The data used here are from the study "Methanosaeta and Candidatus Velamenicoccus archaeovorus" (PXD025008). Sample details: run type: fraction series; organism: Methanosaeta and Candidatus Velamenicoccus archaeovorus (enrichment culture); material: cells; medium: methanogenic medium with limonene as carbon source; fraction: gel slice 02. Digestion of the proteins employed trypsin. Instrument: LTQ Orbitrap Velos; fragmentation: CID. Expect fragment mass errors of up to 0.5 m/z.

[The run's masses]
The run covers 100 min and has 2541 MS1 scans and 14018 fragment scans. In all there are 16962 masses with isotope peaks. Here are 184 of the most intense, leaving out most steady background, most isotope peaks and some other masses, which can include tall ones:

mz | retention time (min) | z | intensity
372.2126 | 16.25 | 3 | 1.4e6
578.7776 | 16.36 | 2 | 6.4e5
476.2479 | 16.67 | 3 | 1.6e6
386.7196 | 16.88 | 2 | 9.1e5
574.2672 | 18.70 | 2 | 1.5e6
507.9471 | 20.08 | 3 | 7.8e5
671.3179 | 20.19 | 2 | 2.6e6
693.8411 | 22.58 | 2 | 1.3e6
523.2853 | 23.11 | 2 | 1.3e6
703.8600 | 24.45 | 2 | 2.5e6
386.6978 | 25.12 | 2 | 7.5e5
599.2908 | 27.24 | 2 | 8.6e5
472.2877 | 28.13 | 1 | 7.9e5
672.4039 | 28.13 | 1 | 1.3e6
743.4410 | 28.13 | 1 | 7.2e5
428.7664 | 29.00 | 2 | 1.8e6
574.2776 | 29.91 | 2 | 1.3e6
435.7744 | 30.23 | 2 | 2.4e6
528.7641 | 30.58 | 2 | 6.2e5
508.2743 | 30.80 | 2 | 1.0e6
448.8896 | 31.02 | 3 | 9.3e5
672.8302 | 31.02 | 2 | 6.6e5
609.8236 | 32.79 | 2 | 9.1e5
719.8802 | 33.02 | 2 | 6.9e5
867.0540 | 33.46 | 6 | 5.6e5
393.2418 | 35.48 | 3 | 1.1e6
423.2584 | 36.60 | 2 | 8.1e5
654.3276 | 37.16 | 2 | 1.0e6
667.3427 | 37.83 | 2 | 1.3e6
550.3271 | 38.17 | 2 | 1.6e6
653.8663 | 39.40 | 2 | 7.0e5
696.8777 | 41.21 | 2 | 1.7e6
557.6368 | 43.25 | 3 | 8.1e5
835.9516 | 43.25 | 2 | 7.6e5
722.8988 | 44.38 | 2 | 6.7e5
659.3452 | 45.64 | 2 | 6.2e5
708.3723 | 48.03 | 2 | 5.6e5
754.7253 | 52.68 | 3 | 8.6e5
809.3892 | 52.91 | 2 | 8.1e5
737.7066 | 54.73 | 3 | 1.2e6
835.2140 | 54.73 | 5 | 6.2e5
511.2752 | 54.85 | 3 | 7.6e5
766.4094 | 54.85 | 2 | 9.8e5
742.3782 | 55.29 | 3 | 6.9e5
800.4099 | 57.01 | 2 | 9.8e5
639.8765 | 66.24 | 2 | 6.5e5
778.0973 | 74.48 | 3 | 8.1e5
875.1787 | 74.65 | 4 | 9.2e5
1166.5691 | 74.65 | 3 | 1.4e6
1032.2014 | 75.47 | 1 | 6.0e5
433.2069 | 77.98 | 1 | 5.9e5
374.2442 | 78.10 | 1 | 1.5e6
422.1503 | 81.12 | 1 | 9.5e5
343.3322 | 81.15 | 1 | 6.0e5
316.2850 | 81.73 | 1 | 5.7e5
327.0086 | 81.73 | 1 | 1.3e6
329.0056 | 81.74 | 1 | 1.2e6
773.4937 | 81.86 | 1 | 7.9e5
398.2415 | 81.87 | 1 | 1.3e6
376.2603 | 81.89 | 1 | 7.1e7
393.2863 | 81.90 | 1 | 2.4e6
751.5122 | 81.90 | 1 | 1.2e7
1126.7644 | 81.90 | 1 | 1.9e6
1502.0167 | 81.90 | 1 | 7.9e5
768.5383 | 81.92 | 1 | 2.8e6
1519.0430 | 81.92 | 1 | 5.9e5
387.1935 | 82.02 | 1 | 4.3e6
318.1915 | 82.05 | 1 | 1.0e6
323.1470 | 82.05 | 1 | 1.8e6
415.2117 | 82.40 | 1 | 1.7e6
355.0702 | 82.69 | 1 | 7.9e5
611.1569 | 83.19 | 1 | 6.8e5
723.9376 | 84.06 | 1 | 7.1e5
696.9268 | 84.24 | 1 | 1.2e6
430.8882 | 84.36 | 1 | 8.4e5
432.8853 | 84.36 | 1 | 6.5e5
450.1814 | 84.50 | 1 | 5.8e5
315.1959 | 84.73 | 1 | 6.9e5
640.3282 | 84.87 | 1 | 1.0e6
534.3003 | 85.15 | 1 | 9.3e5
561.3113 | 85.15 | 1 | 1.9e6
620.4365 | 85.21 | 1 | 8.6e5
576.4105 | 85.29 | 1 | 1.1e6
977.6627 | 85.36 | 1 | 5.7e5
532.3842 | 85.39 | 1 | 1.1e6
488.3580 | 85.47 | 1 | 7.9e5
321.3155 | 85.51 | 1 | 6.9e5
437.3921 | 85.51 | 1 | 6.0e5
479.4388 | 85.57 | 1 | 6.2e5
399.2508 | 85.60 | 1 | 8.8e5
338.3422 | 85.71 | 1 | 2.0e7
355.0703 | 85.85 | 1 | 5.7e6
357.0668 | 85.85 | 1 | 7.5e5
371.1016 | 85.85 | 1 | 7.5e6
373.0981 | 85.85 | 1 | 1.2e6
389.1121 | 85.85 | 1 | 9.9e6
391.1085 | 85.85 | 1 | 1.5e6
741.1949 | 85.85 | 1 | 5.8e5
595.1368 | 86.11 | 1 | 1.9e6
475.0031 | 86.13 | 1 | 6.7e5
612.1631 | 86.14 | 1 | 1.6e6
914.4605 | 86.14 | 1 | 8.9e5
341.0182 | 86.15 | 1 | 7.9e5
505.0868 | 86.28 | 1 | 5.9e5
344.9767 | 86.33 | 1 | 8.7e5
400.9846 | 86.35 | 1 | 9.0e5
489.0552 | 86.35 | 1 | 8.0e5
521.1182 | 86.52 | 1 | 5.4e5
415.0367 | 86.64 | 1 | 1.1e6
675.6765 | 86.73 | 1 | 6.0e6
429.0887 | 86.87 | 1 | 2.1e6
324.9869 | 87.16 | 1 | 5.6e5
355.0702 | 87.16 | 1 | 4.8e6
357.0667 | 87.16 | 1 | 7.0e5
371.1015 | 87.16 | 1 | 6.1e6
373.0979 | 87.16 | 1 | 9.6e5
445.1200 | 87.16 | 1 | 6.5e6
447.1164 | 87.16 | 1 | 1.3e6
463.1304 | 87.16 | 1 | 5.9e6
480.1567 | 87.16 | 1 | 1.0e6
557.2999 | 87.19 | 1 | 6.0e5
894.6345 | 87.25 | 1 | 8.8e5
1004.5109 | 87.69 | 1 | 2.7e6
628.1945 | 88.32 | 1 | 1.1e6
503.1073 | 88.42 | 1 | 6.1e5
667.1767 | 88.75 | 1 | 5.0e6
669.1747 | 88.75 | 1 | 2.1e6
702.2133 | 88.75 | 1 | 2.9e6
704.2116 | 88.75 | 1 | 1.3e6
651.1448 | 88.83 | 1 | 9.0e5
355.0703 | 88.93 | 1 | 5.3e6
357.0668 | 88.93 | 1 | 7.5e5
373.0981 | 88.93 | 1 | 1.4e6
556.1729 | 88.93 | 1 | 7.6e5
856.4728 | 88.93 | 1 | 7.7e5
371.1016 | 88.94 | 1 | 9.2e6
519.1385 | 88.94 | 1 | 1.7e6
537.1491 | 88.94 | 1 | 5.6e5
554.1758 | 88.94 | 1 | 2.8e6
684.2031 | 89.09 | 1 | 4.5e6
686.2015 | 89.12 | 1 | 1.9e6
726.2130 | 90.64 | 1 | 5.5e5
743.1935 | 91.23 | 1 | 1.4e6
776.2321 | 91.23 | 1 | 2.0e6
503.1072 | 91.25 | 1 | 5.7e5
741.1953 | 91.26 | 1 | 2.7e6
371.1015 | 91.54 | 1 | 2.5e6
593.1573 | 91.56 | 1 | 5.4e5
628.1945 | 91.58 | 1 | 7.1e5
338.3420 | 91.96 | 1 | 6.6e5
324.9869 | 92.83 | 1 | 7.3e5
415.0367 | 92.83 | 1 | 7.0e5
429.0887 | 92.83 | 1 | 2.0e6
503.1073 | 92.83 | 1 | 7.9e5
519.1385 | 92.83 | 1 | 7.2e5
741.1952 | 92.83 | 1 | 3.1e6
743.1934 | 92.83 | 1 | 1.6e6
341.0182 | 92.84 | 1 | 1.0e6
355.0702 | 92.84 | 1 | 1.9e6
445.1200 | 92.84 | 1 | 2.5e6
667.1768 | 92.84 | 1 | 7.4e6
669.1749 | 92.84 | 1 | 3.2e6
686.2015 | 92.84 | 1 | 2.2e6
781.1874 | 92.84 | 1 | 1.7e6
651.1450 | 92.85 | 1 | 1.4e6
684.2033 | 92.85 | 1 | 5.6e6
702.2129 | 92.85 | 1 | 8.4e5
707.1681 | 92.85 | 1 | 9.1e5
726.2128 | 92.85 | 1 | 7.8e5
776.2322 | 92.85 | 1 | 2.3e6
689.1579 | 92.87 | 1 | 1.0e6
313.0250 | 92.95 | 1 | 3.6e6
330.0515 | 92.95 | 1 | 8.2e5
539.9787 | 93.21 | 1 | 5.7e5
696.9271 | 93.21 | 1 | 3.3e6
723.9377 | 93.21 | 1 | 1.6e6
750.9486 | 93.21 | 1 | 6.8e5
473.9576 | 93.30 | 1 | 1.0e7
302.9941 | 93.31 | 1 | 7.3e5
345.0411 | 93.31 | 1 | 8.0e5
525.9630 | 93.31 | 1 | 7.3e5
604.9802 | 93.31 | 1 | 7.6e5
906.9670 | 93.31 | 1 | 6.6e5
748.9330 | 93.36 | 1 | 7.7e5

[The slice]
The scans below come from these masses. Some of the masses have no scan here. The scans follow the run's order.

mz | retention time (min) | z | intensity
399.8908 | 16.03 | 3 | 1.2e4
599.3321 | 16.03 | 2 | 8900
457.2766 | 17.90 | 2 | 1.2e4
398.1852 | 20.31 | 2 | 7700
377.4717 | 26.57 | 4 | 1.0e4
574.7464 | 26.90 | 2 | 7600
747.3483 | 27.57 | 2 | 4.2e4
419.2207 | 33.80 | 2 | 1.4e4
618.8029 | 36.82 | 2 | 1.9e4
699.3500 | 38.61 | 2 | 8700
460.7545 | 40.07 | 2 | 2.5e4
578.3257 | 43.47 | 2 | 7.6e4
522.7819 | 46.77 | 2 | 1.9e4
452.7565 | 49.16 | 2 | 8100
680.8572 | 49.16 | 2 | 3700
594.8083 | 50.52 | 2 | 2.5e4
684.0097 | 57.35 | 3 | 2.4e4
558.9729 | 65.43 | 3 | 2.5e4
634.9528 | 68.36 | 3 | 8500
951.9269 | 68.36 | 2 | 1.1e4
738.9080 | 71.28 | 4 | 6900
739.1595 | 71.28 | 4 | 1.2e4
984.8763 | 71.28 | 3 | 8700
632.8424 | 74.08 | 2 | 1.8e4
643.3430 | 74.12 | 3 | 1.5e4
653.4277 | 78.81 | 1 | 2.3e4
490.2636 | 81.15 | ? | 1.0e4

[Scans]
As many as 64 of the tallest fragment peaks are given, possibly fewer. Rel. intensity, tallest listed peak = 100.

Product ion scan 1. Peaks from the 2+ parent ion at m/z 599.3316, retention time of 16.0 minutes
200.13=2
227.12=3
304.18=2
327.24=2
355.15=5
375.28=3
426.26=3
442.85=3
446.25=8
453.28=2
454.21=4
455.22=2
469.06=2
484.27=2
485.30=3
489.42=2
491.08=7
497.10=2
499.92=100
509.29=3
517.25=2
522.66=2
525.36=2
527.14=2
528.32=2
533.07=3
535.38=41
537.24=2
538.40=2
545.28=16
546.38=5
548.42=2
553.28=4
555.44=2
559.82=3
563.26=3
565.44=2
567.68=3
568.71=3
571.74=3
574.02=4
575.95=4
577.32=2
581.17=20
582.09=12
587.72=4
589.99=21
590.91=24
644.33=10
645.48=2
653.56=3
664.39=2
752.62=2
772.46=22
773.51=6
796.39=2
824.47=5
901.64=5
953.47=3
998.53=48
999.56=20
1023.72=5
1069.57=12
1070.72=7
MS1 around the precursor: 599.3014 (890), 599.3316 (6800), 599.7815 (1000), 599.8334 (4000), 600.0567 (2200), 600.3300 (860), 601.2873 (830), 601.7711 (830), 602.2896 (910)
Peptide matches: {"KAPEQVVAAER": "secure, 99%"}
Peak annotations: 200.13 -> b2+, 304.18 -> y2+, 375.28 -> y3+, 426.26 -> b4+, 446.25 -> y4+, 499.92 -> y9++, 528.32 -> y5-NH3+, 535.38 -> y10++, 537.24 -> b5-NH3+, 545.28 -> y5+, 546.38 -> y5+ isotope, 589.99 -> precursor-H2O++, 644.33 -> y6+, 645.48 -> y6+ isotope, 772.46 -> y7+, 773.51 -> y7+ isotope, 998.53 -> y9+, 999.56 -> y9+ isotope, 1069.57 -> y10+, 1070.72 -> y10+ isotope

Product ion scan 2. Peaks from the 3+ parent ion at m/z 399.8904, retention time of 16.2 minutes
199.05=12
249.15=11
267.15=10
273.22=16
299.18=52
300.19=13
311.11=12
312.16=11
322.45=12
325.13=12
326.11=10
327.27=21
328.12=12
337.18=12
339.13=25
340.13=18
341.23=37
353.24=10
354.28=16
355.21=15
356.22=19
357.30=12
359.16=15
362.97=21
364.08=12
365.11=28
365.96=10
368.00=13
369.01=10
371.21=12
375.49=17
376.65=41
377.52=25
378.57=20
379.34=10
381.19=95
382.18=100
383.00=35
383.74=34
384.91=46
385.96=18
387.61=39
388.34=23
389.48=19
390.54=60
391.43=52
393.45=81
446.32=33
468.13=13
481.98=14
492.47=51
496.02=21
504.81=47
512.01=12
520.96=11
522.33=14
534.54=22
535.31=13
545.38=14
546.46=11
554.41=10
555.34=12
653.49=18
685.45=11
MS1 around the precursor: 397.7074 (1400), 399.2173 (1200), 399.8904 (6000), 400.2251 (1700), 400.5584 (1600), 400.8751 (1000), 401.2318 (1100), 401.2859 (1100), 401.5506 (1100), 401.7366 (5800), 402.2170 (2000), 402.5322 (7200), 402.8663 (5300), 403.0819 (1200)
Peptide matches: {"KAPEQVVAAER": "probable, 90%"}
Peak annotations: 273.22 -> y5++, 327.27 -> b6++, 376.65 -> b7++, 446.32 -> y4+, 545.38 -> y5+, 554.41 -> b5+, 653.49 -> b6+

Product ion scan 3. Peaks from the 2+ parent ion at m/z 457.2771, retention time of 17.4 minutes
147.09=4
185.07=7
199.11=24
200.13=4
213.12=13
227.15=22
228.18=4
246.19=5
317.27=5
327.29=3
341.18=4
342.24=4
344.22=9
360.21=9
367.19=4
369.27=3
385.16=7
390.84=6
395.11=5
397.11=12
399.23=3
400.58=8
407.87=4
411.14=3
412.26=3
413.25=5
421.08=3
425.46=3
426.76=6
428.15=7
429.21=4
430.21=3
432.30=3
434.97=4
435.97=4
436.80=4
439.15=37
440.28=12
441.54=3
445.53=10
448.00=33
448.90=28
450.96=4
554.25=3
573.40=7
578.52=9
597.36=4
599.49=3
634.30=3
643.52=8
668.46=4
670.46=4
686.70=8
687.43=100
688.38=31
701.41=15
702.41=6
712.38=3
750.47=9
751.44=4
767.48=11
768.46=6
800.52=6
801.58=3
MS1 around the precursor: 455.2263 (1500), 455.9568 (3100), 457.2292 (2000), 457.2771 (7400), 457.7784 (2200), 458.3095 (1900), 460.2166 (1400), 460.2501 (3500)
Peptide matches: {"LLNQQAVK": "secure, 99%"}
Peak annotations: 147.09 -> y1+, 199.11 -> a2+, 227.15 -> b2+, 246.19 -> y2+, 317.27 -> y3+, 341.18 -> b3+, 344.22 -> y6++, 448.00 -> precursor-H2O++, 573.40 -> y5+, 597.36 -> b5+, 668.46 -> b6+, 687.43 -> y6+, 688.38 -> y6+ isotope, 750.47 -> b7-NH3+, 751.44 -> b7-NH3+ isotope, 767.48 -> b7+, 768.46 -> b7+ isotope, 800.52 -> y7+, 801.58 -> y7+ isotope

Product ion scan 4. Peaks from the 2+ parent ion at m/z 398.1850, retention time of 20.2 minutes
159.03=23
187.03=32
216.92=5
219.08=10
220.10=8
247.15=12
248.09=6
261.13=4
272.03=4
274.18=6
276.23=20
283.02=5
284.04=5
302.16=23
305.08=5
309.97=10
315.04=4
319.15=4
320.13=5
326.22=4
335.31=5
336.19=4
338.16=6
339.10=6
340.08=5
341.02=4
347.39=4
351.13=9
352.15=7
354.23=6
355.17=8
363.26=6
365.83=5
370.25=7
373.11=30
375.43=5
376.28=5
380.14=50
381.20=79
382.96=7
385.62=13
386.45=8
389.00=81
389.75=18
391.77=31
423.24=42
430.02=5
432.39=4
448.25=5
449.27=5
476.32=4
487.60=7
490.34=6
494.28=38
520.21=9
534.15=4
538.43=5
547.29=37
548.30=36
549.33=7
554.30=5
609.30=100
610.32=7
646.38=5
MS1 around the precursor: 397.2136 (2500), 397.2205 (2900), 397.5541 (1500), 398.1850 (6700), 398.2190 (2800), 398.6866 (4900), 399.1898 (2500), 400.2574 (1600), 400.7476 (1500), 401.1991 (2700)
Peptide matches: {"DADAFTR": "secure, 98%"}
Peak annotations: 159.03 -> a2+, 187.03 -> b2+, 274.18 -> a3+, 276.23 -> y2+, 302.16 -> b3+, 355.17 -> b4-H2O+, 373.11 -> b4+, 389.00 -> precursor-H2O++, 423.24 -> y3+, 476.32 -> y4-H2O+, 494.28 -> y4+, 520.21 -> b5+, 609.30 -> y5+, 610.32 -> y5+ isotope

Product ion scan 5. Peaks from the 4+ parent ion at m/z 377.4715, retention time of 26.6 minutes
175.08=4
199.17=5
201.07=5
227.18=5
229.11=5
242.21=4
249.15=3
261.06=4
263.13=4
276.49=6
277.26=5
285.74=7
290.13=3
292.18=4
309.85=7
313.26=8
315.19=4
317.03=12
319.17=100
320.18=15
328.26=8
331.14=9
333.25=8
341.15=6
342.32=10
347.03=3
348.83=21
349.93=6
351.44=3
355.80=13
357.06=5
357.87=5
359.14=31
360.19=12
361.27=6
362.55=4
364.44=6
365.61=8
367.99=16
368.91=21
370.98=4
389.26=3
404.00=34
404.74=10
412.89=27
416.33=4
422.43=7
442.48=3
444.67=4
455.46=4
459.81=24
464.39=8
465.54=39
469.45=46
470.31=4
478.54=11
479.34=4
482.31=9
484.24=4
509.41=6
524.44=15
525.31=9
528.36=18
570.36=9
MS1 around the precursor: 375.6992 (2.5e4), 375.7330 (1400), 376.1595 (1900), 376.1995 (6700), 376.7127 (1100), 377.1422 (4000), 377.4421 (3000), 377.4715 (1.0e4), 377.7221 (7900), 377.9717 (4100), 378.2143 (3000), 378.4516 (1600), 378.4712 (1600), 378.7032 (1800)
Peptide matches: {"LKEAQIQLVHAEK": "secure, 99%"}
Peak annotations: 242.21 -> b2+, 342.32 -> b6++, 348.83 -> y6++, 412.89 -> y7++, 465.54 -> y12+++, 469.45 -> y8++, 484.24 -> y4+, 570.36 -> b5+

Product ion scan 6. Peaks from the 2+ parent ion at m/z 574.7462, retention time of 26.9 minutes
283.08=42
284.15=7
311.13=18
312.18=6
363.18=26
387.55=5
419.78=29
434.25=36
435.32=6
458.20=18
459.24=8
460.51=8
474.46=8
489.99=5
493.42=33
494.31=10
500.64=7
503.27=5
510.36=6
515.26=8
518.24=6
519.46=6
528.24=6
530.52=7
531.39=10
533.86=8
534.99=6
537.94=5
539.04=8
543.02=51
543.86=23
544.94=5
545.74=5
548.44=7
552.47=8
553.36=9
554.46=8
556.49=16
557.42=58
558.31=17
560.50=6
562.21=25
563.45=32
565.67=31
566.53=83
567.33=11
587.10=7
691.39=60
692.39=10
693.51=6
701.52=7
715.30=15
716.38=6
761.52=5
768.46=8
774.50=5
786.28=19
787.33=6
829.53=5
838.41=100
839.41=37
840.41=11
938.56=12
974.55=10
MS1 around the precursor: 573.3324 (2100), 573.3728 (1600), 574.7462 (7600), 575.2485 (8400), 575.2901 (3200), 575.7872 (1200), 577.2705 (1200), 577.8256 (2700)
Peptide matches: {"YFM(ox)EQAGMR": "secure, 99%"}
Peak annotations: 283.08 -> a2+, 311.13 -> b2+, 363.18 -> y3+, 419.78 -> y7++, 434.25 -> y4+, 435.32 -> y4+ isotope, 458.20 -> b3+, 493.42 -> y8++, 562.21 -> y5+, 565.67 -> precursor-H2O++, 587.10 -> b4+, 691.39 -> y6+, 692.39 -> y6+ isotope, 715.30 -> b5+, 716.38 -> b5+ isotope, 786.28 -> b6+, 787.33 -> b6+ isotope, 838.41 -> y7+, 839.41 -> y7+ isotope

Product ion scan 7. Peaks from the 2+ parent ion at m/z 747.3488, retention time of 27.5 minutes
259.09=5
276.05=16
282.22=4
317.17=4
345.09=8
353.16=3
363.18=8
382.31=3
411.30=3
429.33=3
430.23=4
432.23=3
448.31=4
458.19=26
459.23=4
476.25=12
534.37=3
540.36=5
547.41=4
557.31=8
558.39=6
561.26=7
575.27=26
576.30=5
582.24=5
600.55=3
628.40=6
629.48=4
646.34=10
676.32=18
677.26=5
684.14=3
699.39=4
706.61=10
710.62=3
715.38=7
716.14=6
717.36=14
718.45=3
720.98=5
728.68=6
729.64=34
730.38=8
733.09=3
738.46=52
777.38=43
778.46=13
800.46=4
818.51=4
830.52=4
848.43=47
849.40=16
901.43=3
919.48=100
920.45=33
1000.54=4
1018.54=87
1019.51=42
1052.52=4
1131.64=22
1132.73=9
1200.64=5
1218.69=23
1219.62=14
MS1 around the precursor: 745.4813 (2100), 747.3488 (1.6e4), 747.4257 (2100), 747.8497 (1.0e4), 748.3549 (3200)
Peptide matches: {"M(ox)QSIVAATDEDAAR": "secure, 99%"}
Peak annotations: 259.09 -> b2-NH3+, 276.05 -> b2+, 317.17 -> y3+, 345.09 -> b3-H2O+, 363.18 -> b3+, 432.23 -> y4+, 448.31 -> a4+, 458.19 -> b4-H2O+, 476.25 -> b4+, 547.41 -> a5+, 557.31 -> b5-H2O+, 561.26 -> y5+, 575.27 -> b5+, 576.30 -> b5+ isotope, 628.40 -> b6-H2O+, 646.34 -> b6+, 676.32 -> y6+, 677.26 -> y6+ isotope, 699.39 -> b7-H2O+, 717.36 -> b7+, 718.45 -> b7+ isotope, 738.46 -> precursor-H2O++, 777.38 -> y7+, 778.46 -> y7+ isotope, 800.46 -> b8-H2O+, 818.51 -> b8+, 848.43 -> y8+, 849.40 -> y8+ isotope, 901.43 -> y9-H2O+, 919.48 -> y9+, 920.45 -> y9+ isotope, 1000.54 -> y10-H2O+, 1018.54 -> y10+, 1019.51 -> y10+ isotope, 1131.64 -> y11+, 1132.73 -> y11+ isotope, 1200.64 -> y12-H2O+, 1218.69 -> y12+, 1219.62 -> y12+ isotope

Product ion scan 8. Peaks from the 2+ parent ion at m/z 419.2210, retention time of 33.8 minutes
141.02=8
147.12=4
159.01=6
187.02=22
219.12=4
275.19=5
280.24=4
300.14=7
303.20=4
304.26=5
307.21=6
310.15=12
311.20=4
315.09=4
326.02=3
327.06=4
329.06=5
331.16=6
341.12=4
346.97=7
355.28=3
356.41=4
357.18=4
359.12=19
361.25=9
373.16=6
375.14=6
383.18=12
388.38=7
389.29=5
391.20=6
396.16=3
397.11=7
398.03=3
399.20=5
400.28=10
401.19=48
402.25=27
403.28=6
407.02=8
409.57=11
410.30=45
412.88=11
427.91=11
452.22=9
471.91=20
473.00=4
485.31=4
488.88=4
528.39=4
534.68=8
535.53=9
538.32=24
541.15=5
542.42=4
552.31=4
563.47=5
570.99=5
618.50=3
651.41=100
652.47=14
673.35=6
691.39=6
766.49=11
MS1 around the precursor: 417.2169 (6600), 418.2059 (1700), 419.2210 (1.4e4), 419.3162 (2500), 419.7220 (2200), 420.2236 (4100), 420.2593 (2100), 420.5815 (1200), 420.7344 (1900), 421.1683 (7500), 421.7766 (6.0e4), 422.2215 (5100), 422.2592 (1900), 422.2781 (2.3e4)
Peptide matches: {"ADLDLYK": "uncertain, 55%"}
Peak annotations: 147.12 -> y1+, 159.01 -> a2+, 187.02 -> b2+, 300.14 -> b3+, 310.15 -> y2+, 397.11 -> b4-H2O+, 410.30 -> precursor-H2O++, 528.39 -> b5+, 538.32 -> y4+, 651.41 -> y5+, 652.47 -> y5+ isotope, 673.35 -> b6-H2O+, 691.39 -> b6+, 766.49 -> y6+

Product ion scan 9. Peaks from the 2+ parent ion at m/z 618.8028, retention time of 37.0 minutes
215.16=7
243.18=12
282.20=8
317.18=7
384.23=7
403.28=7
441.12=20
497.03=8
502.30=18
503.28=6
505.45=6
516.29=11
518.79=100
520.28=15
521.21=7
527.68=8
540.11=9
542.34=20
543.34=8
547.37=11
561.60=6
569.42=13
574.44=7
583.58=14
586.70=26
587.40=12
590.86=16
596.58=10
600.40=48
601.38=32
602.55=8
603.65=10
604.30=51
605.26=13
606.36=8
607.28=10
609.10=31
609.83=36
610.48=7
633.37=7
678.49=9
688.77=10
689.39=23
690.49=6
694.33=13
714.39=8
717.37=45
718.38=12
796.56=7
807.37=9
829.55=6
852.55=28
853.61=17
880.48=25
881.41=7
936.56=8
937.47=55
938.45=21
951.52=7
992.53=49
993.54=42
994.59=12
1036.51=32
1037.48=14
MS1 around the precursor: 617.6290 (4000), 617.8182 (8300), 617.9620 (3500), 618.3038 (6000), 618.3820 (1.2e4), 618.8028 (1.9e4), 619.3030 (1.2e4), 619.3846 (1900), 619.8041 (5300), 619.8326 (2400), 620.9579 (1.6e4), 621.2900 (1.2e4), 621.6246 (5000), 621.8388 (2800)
Peptide matches: {"VTVGYIYM(ox)M(ox)K": "secure, 99%"}
Peak annotations: 282.20 -> b3-H2O+, 441.12 -> y3+, 502.30 -> b5-H2O+, 503.28 -> b5-H2O+ isotope, 518.79 -> y8++, 520.28 -> b5+, 569.42 -> y9++, 604.30 -> y4+, 605.26 -> y4+ isotope, 609.83 -> precursor-H2O++, 633.37 -> b6+, 717.37 -> y5+, 718.38 -> y5+ isotope, 796.56 -> b7+, 880.48 -> y6+, 881.41 -> y6+ isotope, 937.47 -> y7+, 938.45 -> y7+ isotope, 1036.51 -> y8+, 1037.48 -> y8+ isotope

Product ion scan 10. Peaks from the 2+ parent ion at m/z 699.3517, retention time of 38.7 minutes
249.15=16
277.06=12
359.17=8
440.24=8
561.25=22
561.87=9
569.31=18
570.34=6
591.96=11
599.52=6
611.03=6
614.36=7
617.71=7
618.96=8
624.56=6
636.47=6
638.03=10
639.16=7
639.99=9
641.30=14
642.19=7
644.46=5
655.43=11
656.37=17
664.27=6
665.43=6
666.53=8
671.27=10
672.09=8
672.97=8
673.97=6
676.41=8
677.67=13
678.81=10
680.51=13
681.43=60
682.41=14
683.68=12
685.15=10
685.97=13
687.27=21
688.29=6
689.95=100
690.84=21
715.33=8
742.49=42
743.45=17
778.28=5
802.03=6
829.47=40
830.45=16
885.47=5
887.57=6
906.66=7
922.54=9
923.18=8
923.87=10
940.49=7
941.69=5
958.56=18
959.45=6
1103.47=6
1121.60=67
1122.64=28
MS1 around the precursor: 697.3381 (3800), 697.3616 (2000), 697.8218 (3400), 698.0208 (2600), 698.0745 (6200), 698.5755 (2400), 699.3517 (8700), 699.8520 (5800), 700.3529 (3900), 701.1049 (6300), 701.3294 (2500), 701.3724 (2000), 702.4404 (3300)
Peptide matches: {"YIYESPIEAQGK": "probable, 90%"}
Peak annotations: 249.15 -> a2+, 277.06 -> b2+, 440.24 -> b3+, 561.25 -> y10++, 569.31 -> b4+, 570.34 -> b4+ isotope, 656.37 -> b5+, 689.95 -> precursor-H2O++, 742.49 -> y7+, 743.45 -> y7+ isotope, 829.47 -> y8+, 830.45 -> y8+ isotope, 940.49 -> y9-H2O+, 941.69 -> y9-H2O+ isotope, 958.56 -> y9+, 959.45 -> y9+ isotope, 1121.60 -> y10+, 1122.64 -> y10+ isotope

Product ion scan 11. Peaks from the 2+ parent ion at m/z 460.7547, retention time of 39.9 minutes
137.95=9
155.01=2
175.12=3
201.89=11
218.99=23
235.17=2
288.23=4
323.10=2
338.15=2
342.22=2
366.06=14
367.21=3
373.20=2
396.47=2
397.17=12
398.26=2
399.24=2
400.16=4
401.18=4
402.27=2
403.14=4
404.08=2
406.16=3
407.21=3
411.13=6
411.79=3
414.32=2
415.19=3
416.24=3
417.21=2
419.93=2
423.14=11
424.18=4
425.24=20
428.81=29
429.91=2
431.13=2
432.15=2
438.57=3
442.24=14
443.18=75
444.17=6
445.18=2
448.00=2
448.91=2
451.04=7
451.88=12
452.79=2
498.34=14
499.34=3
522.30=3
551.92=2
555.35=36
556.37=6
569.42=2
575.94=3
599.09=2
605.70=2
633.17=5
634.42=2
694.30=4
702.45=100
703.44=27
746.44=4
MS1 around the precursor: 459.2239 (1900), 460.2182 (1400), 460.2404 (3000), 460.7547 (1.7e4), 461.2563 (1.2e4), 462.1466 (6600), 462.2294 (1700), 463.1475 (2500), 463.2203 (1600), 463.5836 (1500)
Peptide matches: {"AM(ox)FGPILR": "secure, 99%"}
Peak annotations: 175.12 -> y1+, 218.99 -> b2+, 288.23 -> y2+, 338.15 -> a3+, 366.06 -> b3+, 367.21 -> b3+ isotope, 401.18 -> y3+, 423.14 -> b4+, 424.18 -> b4+ isotope, 425.24 -> y7++, 451.88 -> precursor-H2O++, 498.34 -> y4+, 499.34 -> y4+ isotope, 555.35 -> y5+, 556.37 -> y5+ isotope, 633.17 -> b6+, 702.45 -> y6+, 703.44 -> y6+ isotope, 746.44 -> b7+

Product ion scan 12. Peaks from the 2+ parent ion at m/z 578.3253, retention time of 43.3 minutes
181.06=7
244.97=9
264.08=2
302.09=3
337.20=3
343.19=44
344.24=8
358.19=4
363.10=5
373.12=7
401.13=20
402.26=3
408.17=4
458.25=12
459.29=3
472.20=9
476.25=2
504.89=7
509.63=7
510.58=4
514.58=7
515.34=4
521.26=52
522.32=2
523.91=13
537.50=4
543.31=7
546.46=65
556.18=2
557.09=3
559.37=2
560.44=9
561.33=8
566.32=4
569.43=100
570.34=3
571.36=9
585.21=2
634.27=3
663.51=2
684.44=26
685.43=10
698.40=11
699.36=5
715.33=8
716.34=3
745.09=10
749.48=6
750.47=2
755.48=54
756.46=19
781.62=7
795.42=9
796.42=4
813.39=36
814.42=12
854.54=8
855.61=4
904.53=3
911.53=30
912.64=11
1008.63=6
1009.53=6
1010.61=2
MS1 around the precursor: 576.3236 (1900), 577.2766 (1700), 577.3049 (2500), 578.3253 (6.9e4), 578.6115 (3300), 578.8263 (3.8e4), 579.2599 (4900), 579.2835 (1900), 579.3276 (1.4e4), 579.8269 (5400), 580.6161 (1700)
Peptide matches: {"M(ox)PGVAILDPVK": "secure, 99%"}
Peak annotations: 244.97 -> b2+, 302.09 -> b3+, 343.19 -> y3+, 373.12 -> a4+, 401.13 -> b4+, 402.26 -> b4+ isotope, 458.25 -> y4+, 459.29 -> y4+ isotope, 472.20 -> b5+, 504.89 -> y10++, 569.43 -> precursor-H2O++, 571.36 -> y5+, 585.21 -> b6+, 684.44 -> y6+, 685.43 -> y6+ isotope, 698.40 -> b7+, 699.36 -> b7+ isotope, 755.48 -> y7+, 756.46 -> y7+ isotope, 795.42 -> b8-H2O+, 796.42 -> b8-H2O+ isotope, 813.39 -> b8+, 814.42 -> b8+ isotope, 854.54 -> y8+, 855.61 -> y8+ isotope, 911.53 -> y9+, 912.64 -> y9+ isotope, 1008.63 -> y10+, 1009.53 -> b10+, 1010.61 -> b10+ isotope

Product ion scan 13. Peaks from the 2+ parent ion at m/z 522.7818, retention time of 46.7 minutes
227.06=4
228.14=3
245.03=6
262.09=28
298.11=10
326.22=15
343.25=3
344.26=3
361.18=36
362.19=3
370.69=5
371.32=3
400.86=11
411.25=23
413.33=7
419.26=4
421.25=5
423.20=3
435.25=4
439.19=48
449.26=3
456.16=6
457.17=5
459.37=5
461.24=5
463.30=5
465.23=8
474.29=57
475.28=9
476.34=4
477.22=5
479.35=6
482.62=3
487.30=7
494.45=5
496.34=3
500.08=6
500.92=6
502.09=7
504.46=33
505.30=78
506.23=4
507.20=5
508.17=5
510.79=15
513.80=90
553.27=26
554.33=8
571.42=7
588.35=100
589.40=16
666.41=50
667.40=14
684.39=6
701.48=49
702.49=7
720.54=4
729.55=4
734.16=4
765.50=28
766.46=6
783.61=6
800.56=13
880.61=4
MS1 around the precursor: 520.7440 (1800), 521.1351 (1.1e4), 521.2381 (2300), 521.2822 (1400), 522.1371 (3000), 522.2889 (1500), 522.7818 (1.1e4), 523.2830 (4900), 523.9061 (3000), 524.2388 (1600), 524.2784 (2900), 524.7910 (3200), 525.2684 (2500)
Peptide matches: {"EDVLNIVDK": "secure, 99%"}
Peak annotations: 227.06 -> b2-H2O+, 245.03 -> b2+, 262.09 -> y2+, 326.22 -> b3-H2O+, 343.25 -> y3-H2O+, 361.18 -> y3+, 362.19 -> y3+ isotope, 400.86 -> y7++, 439.19 -> b4-H2O+, 474.29 -> y4+, 475.28 -> y4+ isotope, 513.80 -> precursor-H2O++, 553.27 -> b5-H2O+, 554.33 -> b5-H2O+ isotope, 588.35 -> y5+, 589.40 -> y5+ isotope, 666.41 -> b6-H2O+, 667.40 -> b6-H2O+ isotope, 701.48 -> y6+, 702.49 -> y6+ isotope, 765.50 -> b7-H2O+, 800.56 -> y7+

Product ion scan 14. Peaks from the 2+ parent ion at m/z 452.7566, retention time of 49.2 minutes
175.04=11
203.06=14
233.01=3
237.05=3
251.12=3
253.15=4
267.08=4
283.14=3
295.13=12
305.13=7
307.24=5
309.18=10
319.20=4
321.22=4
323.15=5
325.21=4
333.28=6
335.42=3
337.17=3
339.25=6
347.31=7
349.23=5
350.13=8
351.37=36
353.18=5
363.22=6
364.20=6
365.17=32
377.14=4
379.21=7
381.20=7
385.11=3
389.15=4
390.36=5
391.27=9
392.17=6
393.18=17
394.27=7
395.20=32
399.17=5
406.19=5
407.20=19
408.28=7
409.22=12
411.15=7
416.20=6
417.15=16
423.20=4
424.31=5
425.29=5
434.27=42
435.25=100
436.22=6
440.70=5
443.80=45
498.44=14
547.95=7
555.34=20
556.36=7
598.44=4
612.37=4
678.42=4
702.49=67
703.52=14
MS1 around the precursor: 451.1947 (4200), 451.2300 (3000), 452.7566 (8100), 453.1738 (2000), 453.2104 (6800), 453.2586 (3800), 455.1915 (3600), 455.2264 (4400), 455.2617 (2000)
Compared with scan 11, this peptide measures about 16.00 Da lighter. The peaks in common include that scan's y4+, y5+ and y6+. Shifted by that mass, divided by the ion's charge: scan 11's b2+ to 203.06, b3+ to 350.13, b4+ to 407.20, y7++ to 417.15.
Peptide matches: {"AMFGPILR": "secure, 99%"}
Peak annotations: 175.04 -> a2+ or y1+, 203.06 -> b2+, 350.13 -> b3+, 389.15 -> b4-H2O+, 407.20 -> b4+, 408.28 -> b4+ isotope, 417.15 -> y7++, 443.80 -> precursor-H2O++, 498.44 -> y4+, 555.34 -> y5+, 556.36 -> y5+ isotope, 702.49 -> y6+, 703.52 -> y6+ isotope

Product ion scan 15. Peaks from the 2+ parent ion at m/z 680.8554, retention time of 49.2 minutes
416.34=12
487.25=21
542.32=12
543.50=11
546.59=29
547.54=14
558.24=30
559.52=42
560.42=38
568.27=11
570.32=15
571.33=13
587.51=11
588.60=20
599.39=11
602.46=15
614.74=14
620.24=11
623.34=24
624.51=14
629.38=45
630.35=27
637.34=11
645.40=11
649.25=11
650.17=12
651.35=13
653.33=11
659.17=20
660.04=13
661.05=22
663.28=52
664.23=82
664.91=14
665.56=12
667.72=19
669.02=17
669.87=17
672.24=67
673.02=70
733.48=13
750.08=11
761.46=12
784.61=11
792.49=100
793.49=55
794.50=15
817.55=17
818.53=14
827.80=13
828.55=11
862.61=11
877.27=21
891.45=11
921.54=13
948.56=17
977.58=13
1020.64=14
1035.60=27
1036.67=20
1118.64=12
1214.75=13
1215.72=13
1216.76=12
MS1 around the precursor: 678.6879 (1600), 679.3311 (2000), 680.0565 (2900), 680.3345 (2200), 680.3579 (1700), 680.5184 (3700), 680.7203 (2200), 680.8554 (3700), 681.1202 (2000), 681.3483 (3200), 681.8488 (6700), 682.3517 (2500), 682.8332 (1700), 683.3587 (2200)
Peptide matches: unidentified

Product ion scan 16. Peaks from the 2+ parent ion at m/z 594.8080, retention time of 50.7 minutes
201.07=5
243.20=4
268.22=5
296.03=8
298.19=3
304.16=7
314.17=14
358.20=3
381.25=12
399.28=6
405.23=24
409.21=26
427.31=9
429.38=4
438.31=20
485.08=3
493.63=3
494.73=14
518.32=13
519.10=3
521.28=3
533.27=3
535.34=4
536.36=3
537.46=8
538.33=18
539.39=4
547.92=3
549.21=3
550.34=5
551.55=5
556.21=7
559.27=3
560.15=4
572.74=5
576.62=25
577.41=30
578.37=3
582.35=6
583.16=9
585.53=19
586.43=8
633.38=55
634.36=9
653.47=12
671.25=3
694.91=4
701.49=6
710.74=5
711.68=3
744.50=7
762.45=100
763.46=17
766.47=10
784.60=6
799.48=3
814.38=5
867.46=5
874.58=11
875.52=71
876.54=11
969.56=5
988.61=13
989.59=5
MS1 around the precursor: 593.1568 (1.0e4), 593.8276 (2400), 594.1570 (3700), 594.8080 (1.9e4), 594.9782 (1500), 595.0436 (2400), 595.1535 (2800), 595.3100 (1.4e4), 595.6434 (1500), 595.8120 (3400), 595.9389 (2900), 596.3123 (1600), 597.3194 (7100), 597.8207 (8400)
Peptide matches: {"EAIIEDLTER": "secure, 99%"}
Peak annotations: 201.07 -> b2+, 304.16 -> y2+, 314.17 -> b3+, 399.28 -> a4+, 405.23 -> y3+, 409.21 -> b4-H2O+, 427.31 -> b4+, 438.31 -> y7++, 494.73 -> y8++, 518.32 -> y4+, 538.33 -> b5-H2O+, 539.39 -> b5-H2O+ isotope, 633.38 -> y5+, 634.36 -> y5+ isotope, 744.50 -> y6-H2O+, 762.45 -> y6+, 763.46 -> y6+ isotope, 766.47 -> b7-H2O+, 784.60 -> b7+, 867.46 -> b8-H2O+, 875.52 -> y7+, 876.54 -> y7+ isotope, 988.61 -> y8+, 989.59 -> y8+ isotope

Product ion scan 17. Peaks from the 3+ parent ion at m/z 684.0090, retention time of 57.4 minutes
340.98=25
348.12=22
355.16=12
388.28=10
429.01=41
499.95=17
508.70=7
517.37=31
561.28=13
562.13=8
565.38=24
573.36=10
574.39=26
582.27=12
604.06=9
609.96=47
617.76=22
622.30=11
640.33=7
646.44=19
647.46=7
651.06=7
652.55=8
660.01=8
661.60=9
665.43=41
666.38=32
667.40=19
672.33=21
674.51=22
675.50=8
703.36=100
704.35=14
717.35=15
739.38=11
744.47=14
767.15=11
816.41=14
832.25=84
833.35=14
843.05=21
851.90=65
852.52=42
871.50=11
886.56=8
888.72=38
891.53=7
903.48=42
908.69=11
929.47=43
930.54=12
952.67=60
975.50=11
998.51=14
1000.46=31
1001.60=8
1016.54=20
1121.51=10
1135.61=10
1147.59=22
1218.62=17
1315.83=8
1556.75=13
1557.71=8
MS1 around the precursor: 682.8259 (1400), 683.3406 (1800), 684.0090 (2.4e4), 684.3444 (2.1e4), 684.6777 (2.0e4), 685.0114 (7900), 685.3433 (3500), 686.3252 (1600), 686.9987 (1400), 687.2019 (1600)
Peptide matches: {"YAIPQGSVISMAEGEEIQK": "secure, 99%"}
Peak annotations: 348.12 -> b3+, 388.28 -> y3+, 499.95 -> b10-H2O++, 517.37 -> y4+, 561.28 -> y10++, 565.38 -> b11-H2O++, 573.36 -> b5+, 574.39 -> b11++, 609.96 -> b12++, 617.76 -> y11++, 646.44 -> y5+, 647.46 -> y5+ isotope, 665.43 -> b13-H2O++, 674.51 -> b13++, 703.36 -> y6+, 704.35 -> y6+ isotope, 717.35 -> b7+, 739.38 -> y14++, 816.41 -> b8+, 832.25 -> b16++ or y7+, 843.05 -> y16-H2O++, 851.90 -> y16++, 886.56 -> y8-NH3+, 888.72 -> b17++, 903.48 -> y8+, 908.69 -> y17++, 929.47 -> b9+, 930.54 -> b9+ isotope, 952.67 -> b18++, 998.51 -> b10-H2O+, 1016.54 -> b10+, 1121.51 -> y10+, 1147.59 -> b11+, 1218.62 -> b12+

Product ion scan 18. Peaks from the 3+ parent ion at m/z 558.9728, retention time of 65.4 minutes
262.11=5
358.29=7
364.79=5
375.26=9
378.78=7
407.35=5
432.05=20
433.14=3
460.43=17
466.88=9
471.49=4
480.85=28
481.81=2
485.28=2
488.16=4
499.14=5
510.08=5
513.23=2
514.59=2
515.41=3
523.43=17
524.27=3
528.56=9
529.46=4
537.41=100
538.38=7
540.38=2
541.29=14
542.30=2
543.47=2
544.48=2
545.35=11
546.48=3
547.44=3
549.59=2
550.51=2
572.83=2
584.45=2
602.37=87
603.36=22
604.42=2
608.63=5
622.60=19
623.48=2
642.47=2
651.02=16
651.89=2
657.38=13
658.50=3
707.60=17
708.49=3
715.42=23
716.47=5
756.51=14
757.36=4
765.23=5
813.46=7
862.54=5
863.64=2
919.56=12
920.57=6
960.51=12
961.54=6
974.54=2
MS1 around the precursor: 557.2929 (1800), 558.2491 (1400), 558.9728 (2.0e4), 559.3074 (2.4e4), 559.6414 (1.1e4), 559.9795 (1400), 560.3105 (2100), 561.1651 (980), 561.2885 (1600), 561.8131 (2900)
Peptide matches: {"NDKGELVGFLGIGIDK": "secure, 99%"}
Peak annotations: 262.11 -> y2+, 375.26 -> y3+, 378.78 -> b7++, 407.35 -> b8++, 432.05 -> y8++, 460.43 -> y9++, 480.85 -> b9++, 510.08 -> y10++, 528.56 -> b10-H2O++, 537.41 -> b10++, 545.35 -> y5+, 546.48 -> y5+ isotope, 602.37 -> y6+, 603.36 -> y6+ isotope, 622.60 -> b12++, 651.02 -> b13++, 657.38 -> b6+, 658.50 -> b6+ isotope, 707.60 -> b14++, 715.42 -> y7+, 716.47 -> y7+ isotope, 756.51 -> b7+, 757.36 -> b7+ isotope, 813.46 -> b8+, 862.54 -> y8+, 863.64 -> y8+ isotope, 919.56 -> y9+, 920.57 -> y9+ isotope, 960.51 -> b9+, 961.54 -> b9+ isotope

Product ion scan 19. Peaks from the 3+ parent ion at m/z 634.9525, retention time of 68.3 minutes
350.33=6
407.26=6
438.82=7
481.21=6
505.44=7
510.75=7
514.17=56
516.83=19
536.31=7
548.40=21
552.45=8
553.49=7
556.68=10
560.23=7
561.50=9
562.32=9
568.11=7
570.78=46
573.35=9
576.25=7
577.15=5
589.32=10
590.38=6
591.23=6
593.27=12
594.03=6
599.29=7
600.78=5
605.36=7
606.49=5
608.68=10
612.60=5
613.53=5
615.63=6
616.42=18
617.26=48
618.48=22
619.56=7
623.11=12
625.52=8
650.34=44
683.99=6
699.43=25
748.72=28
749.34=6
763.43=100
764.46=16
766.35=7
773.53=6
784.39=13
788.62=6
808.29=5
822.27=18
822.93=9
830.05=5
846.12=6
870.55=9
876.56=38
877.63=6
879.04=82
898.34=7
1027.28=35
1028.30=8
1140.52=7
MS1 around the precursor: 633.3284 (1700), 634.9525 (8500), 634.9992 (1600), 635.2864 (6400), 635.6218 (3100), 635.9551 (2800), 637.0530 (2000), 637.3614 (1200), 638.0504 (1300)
Peptide matches: {"M(ox)M(ox)DASSENEILNEFLK": "secure, 99%"}
Peak annotations: 407.26 -> y3+, 438.82 -> y7++, 481.21 -> b4+, 514.17 -> b9++, 536.31 -> y4+, 560.23 -> y9++, 568.11 -> b5+, 570.78 -> b10++, 650.34 -> y5+, 748.72 -> b13++, 763.43 -> y6+, 764.46 -> y6+ isotope, 784.39 -> b7+, 822.27 -> b14++, 876.56 -> y7+, 877.63 -> y7+ isotope, 879.04 -> b15++, 898.34 -> b8+, 1027.28 -> b9+, 1028.30 -> b9+ isotope, 1140.52 -> b10+

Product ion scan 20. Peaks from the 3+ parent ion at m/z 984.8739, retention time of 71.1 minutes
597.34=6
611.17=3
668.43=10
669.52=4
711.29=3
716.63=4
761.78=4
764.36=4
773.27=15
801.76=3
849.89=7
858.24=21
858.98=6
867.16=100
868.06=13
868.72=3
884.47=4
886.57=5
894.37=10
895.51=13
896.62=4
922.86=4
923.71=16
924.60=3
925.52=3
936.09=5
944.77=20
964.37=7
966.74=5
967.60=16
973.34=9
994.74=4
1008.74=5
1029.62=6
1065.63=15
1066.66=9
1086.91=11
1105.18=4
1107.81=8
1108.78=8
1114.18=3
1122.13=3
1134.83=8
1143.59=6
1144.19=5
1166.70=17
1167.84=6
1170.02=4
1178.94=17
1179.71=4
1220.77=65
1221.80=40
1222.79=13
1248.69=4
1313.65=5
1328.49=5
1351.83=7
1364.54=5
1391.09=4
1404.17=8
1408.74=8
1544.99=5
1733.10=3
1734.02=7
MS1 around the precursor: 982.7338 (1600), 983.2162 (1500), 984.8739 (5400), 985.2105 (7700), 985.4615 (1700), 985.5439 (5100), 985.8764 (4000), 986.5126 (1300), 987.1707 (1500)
Peptide matches: {"IIAQERPDALLPNLGGQTGLNLASSLYK": "secure, 99%"}
Peak annotations: 597.34 -> y5+, 668.43 -> y6+, 669.52 -> y6+ isotope, 716.63 -> b13++, 773.27 -> b14++, 801.76 -> b15++, 858.24 -> y17-H2O++, 867.16 -> y17++, 894.37 -> b17++, 895.51 -> y8+, 896.62 -> y8+ isotope, 923.71 -> y18++, 944.77 -> b18++, 973.34 -> b19++, 994.74 -> b9+, 1008.74 -> y9+, 1029.62 -> b20++, 1065.63 -> y10+, 1066.66 -> y10+ isotope, 1086.91 -> b21++, 1107.81 -> b10+, 1166.70 -> y11+, 1167.84 -> y11+ isotope, 1178.94 -> b23++, 1220.77 -> b11+, 1221.80 -> b11+ isotope, 1328.49 -> y25++, 1351.83 -> y13+, 1408.74 -> y14+, 1544.99 -> b14+, 1733.10 -> y17+

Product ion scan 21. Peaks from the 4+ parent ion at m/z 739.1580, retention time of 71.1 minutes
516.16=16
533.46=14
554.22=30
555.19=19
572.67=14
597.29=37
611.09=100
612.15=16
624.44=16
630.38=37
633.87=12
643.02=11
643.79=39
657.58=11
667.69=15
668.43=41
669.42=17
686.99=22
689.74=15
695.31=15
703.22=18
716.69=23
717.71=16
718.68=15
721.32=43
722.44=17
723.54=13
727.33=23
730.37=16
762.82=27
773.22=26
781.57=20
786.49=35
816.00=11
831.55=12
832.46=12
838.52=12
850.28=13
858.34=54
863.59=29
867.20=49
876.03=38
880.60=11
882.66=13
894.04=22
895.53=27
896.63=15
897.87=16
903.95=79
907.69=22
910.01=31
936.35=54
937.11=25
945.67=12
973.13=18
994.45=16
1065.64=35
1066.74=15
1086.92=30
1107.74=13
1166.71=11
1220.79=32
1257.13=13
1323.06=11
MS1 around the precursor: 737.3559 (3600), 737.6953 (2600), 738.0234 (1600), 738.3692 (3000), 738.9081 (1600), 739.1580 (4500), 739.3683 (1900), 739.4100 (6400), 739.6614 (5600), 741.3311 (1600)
Peptide matches: {"IIAQERPDALLPNLGGQTGLNLASSLYK at M+1": "probable, 85%"}
Peak annotations: 533.46 -> y10++, 597.29 -> y5+, 611.09 -> b11++, 668.43 -> y6+, 669.42 -> y6+ isotope, 716.69 -> b13++, 773.22 -> b14++, 781.57 -> y7+, 867.20 -> y17++, 894.04 -> b17++, 895.53 -> y8+, 896.63 -> y8+ isotope, 973.13 -> b19++, 1065.64 -> y10+, 1066.74 -> y10+ isotope, 1086.92 -> b21++, 1107.74 -> b10+, 1166.71 -> y11+, 1220.79 -> b11+

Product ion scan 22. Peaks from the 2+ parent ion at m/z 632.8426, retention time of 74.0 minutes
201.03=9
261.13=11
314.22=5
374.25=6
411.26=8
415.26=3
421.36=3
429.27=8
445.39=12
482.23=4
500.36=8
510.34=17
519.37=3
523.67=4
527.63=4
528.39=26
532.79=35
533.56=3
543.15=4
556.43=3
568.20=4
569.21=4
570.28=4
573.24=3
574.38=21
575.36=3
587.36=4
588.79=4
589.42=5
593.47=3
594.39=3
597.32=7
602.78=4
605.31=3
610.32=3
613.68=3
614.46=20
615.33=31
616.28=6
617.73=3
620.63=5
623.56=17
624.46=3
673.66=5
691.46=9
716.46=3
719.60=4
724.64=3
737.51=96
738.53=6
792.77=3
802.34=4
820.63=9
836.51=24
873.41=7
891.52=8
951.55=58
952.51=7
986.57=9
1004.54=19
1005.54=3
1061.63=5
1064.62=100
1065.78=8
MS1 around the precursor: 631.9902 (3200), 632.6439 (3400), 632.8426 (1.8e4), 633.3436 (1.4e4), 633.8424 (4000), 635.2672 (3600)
Peptide matches: {"SILDVYEALGGK": "secure, 99%"}
Peak annotations: 201.03 -> b2+, 261.13 -> y3+, 314.22 -> b3+, 374.25 -> y4+, 411.26 -> b4-H2O+, 429.27 -> b4+, 445.39 -> y5+, 500.36 -> a5+, 510.34 -> b5-H2O+, 528.39 -> b5+, 532.79 -> y10++, 556.43 -> y6-H2O+, 574.38 -> y6+, 575.36 -> y6+ isotope, 589.42 -> y11++, 691.46 -> b6+, 737.51 -> y7+, 738.53 -> y7+ isotope, 820.63 -> b7+, 836.51 -> y8+, 873.41 -> b8-H2O+, 891.52 -> b8+, 951.55 -> y9+, 952.51 -> y9+ isotope, 986.57 -> b9-H2O+, 1004.54 -> b9+, 1005.54 -> b9+ isotope, 1061.63 -> b10+, 1064.62 -> y10+, 1065.78 -> y10+ isotope

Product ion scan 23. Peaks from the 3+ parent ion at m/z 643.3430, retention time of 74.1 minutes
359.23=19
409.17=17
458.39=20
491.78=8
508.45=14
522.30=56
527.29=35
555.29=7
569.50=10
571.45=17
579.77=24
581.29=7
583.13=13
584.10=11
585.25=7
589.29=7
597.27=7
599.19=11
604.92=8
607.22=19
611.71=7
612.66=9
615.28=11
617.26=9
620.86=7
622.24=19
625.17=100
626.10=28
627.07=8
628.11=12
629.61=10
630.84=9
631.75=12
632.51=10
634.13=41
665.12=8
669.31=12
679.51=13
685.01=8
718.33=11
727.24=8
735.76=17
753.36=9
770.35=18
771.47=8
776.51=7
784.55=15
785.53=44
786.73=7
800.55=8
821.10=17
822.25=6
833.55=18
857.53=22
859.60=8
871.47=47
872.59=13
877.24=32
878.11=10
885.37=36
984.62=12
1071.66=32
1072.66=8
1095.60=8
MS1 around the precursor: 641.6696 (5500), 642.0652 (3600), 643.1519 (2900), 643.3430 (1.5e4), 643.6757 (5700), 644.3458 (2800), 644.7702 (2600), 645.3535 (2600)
Peptide matches: {"TLAENAGLDPIDM(ox)LVALR": "secure, 99%"}
Peak annotations: 359.23 -> y3+, 458.39 -> y4+, 491.78 -> b10++, 522.30 -> y9++, 571.45 -> y5+, 579.77 -> y10++, 665.12 -> y12++, 679.51 -> b13++, 718.33 -> y6+, 735.76 -> b14++, 753.36 -> b8-NH3+, 770.35 -> b8+, 771.47 -> b8+ isotope, 776.51 -> b15-H2O++, 785.53 -> b15++, 821.10 -> b16++, 833.55 -> y7+, 857.53 -> y16++, 877.24 -> b17++, 885.37 -> b9+, 1095.60 -> b11+

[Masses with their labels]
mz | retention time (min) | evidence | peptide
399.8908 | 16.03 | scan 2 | KAPEQVVAAER
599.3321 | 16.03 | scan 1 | KAPEQVVAAER
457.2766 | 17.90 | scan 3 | LLNQQAVK
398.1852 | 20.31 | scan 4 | DADAFTR
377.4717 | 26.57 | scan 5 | LKEAQIQLVHAEK
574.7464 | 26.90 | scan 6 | YFM(ox)EQAGMR
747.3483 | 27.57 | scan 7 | M(ox)QSIVAATDEDAAR
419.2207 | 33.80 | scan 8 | ADLDLYK (uncertain)
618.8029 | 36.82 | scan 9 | VTVGYIYM(ox)M(ox)K
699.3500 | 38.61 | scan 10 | YIYESPIEAQGK
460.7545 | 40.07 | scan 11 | AM(ox)FGPILR
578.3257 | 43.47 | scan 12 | M(ox)PGVAILDPVK
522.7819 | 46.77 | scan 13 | EDVLNIVDK
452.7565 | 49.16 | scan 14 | AMFGPILR
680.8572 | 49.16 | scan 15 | unknown
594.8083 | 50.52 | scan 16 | EAIIEDLTER
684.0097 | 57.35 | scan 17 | YAIPQGSVISMAEGEEIQK
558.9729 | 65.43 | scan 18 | NDKGELVGFLGIGIDK
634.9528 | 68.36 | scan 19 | M(ox)M(ox)DASSENEILNEFLK
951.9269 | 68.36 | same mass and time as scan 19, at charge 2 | M(ox)M(ox)DASSENEILNEFLK
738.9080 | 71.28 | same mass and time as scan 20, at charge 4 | IIAQERPDALLPNLGGQTGLNLASSLYK
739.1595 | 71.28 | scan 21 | IIAQERPDALLPNLGGQTGLNLASSLYK at M+1
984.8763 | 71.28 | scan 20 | IIAQERPDALLPNLGGQTGLNLASSLYK
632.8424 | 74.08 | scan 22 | SILDVYEALGGK
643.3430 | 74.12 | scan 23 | TLAENAGLDPIDM(ox)LVALR
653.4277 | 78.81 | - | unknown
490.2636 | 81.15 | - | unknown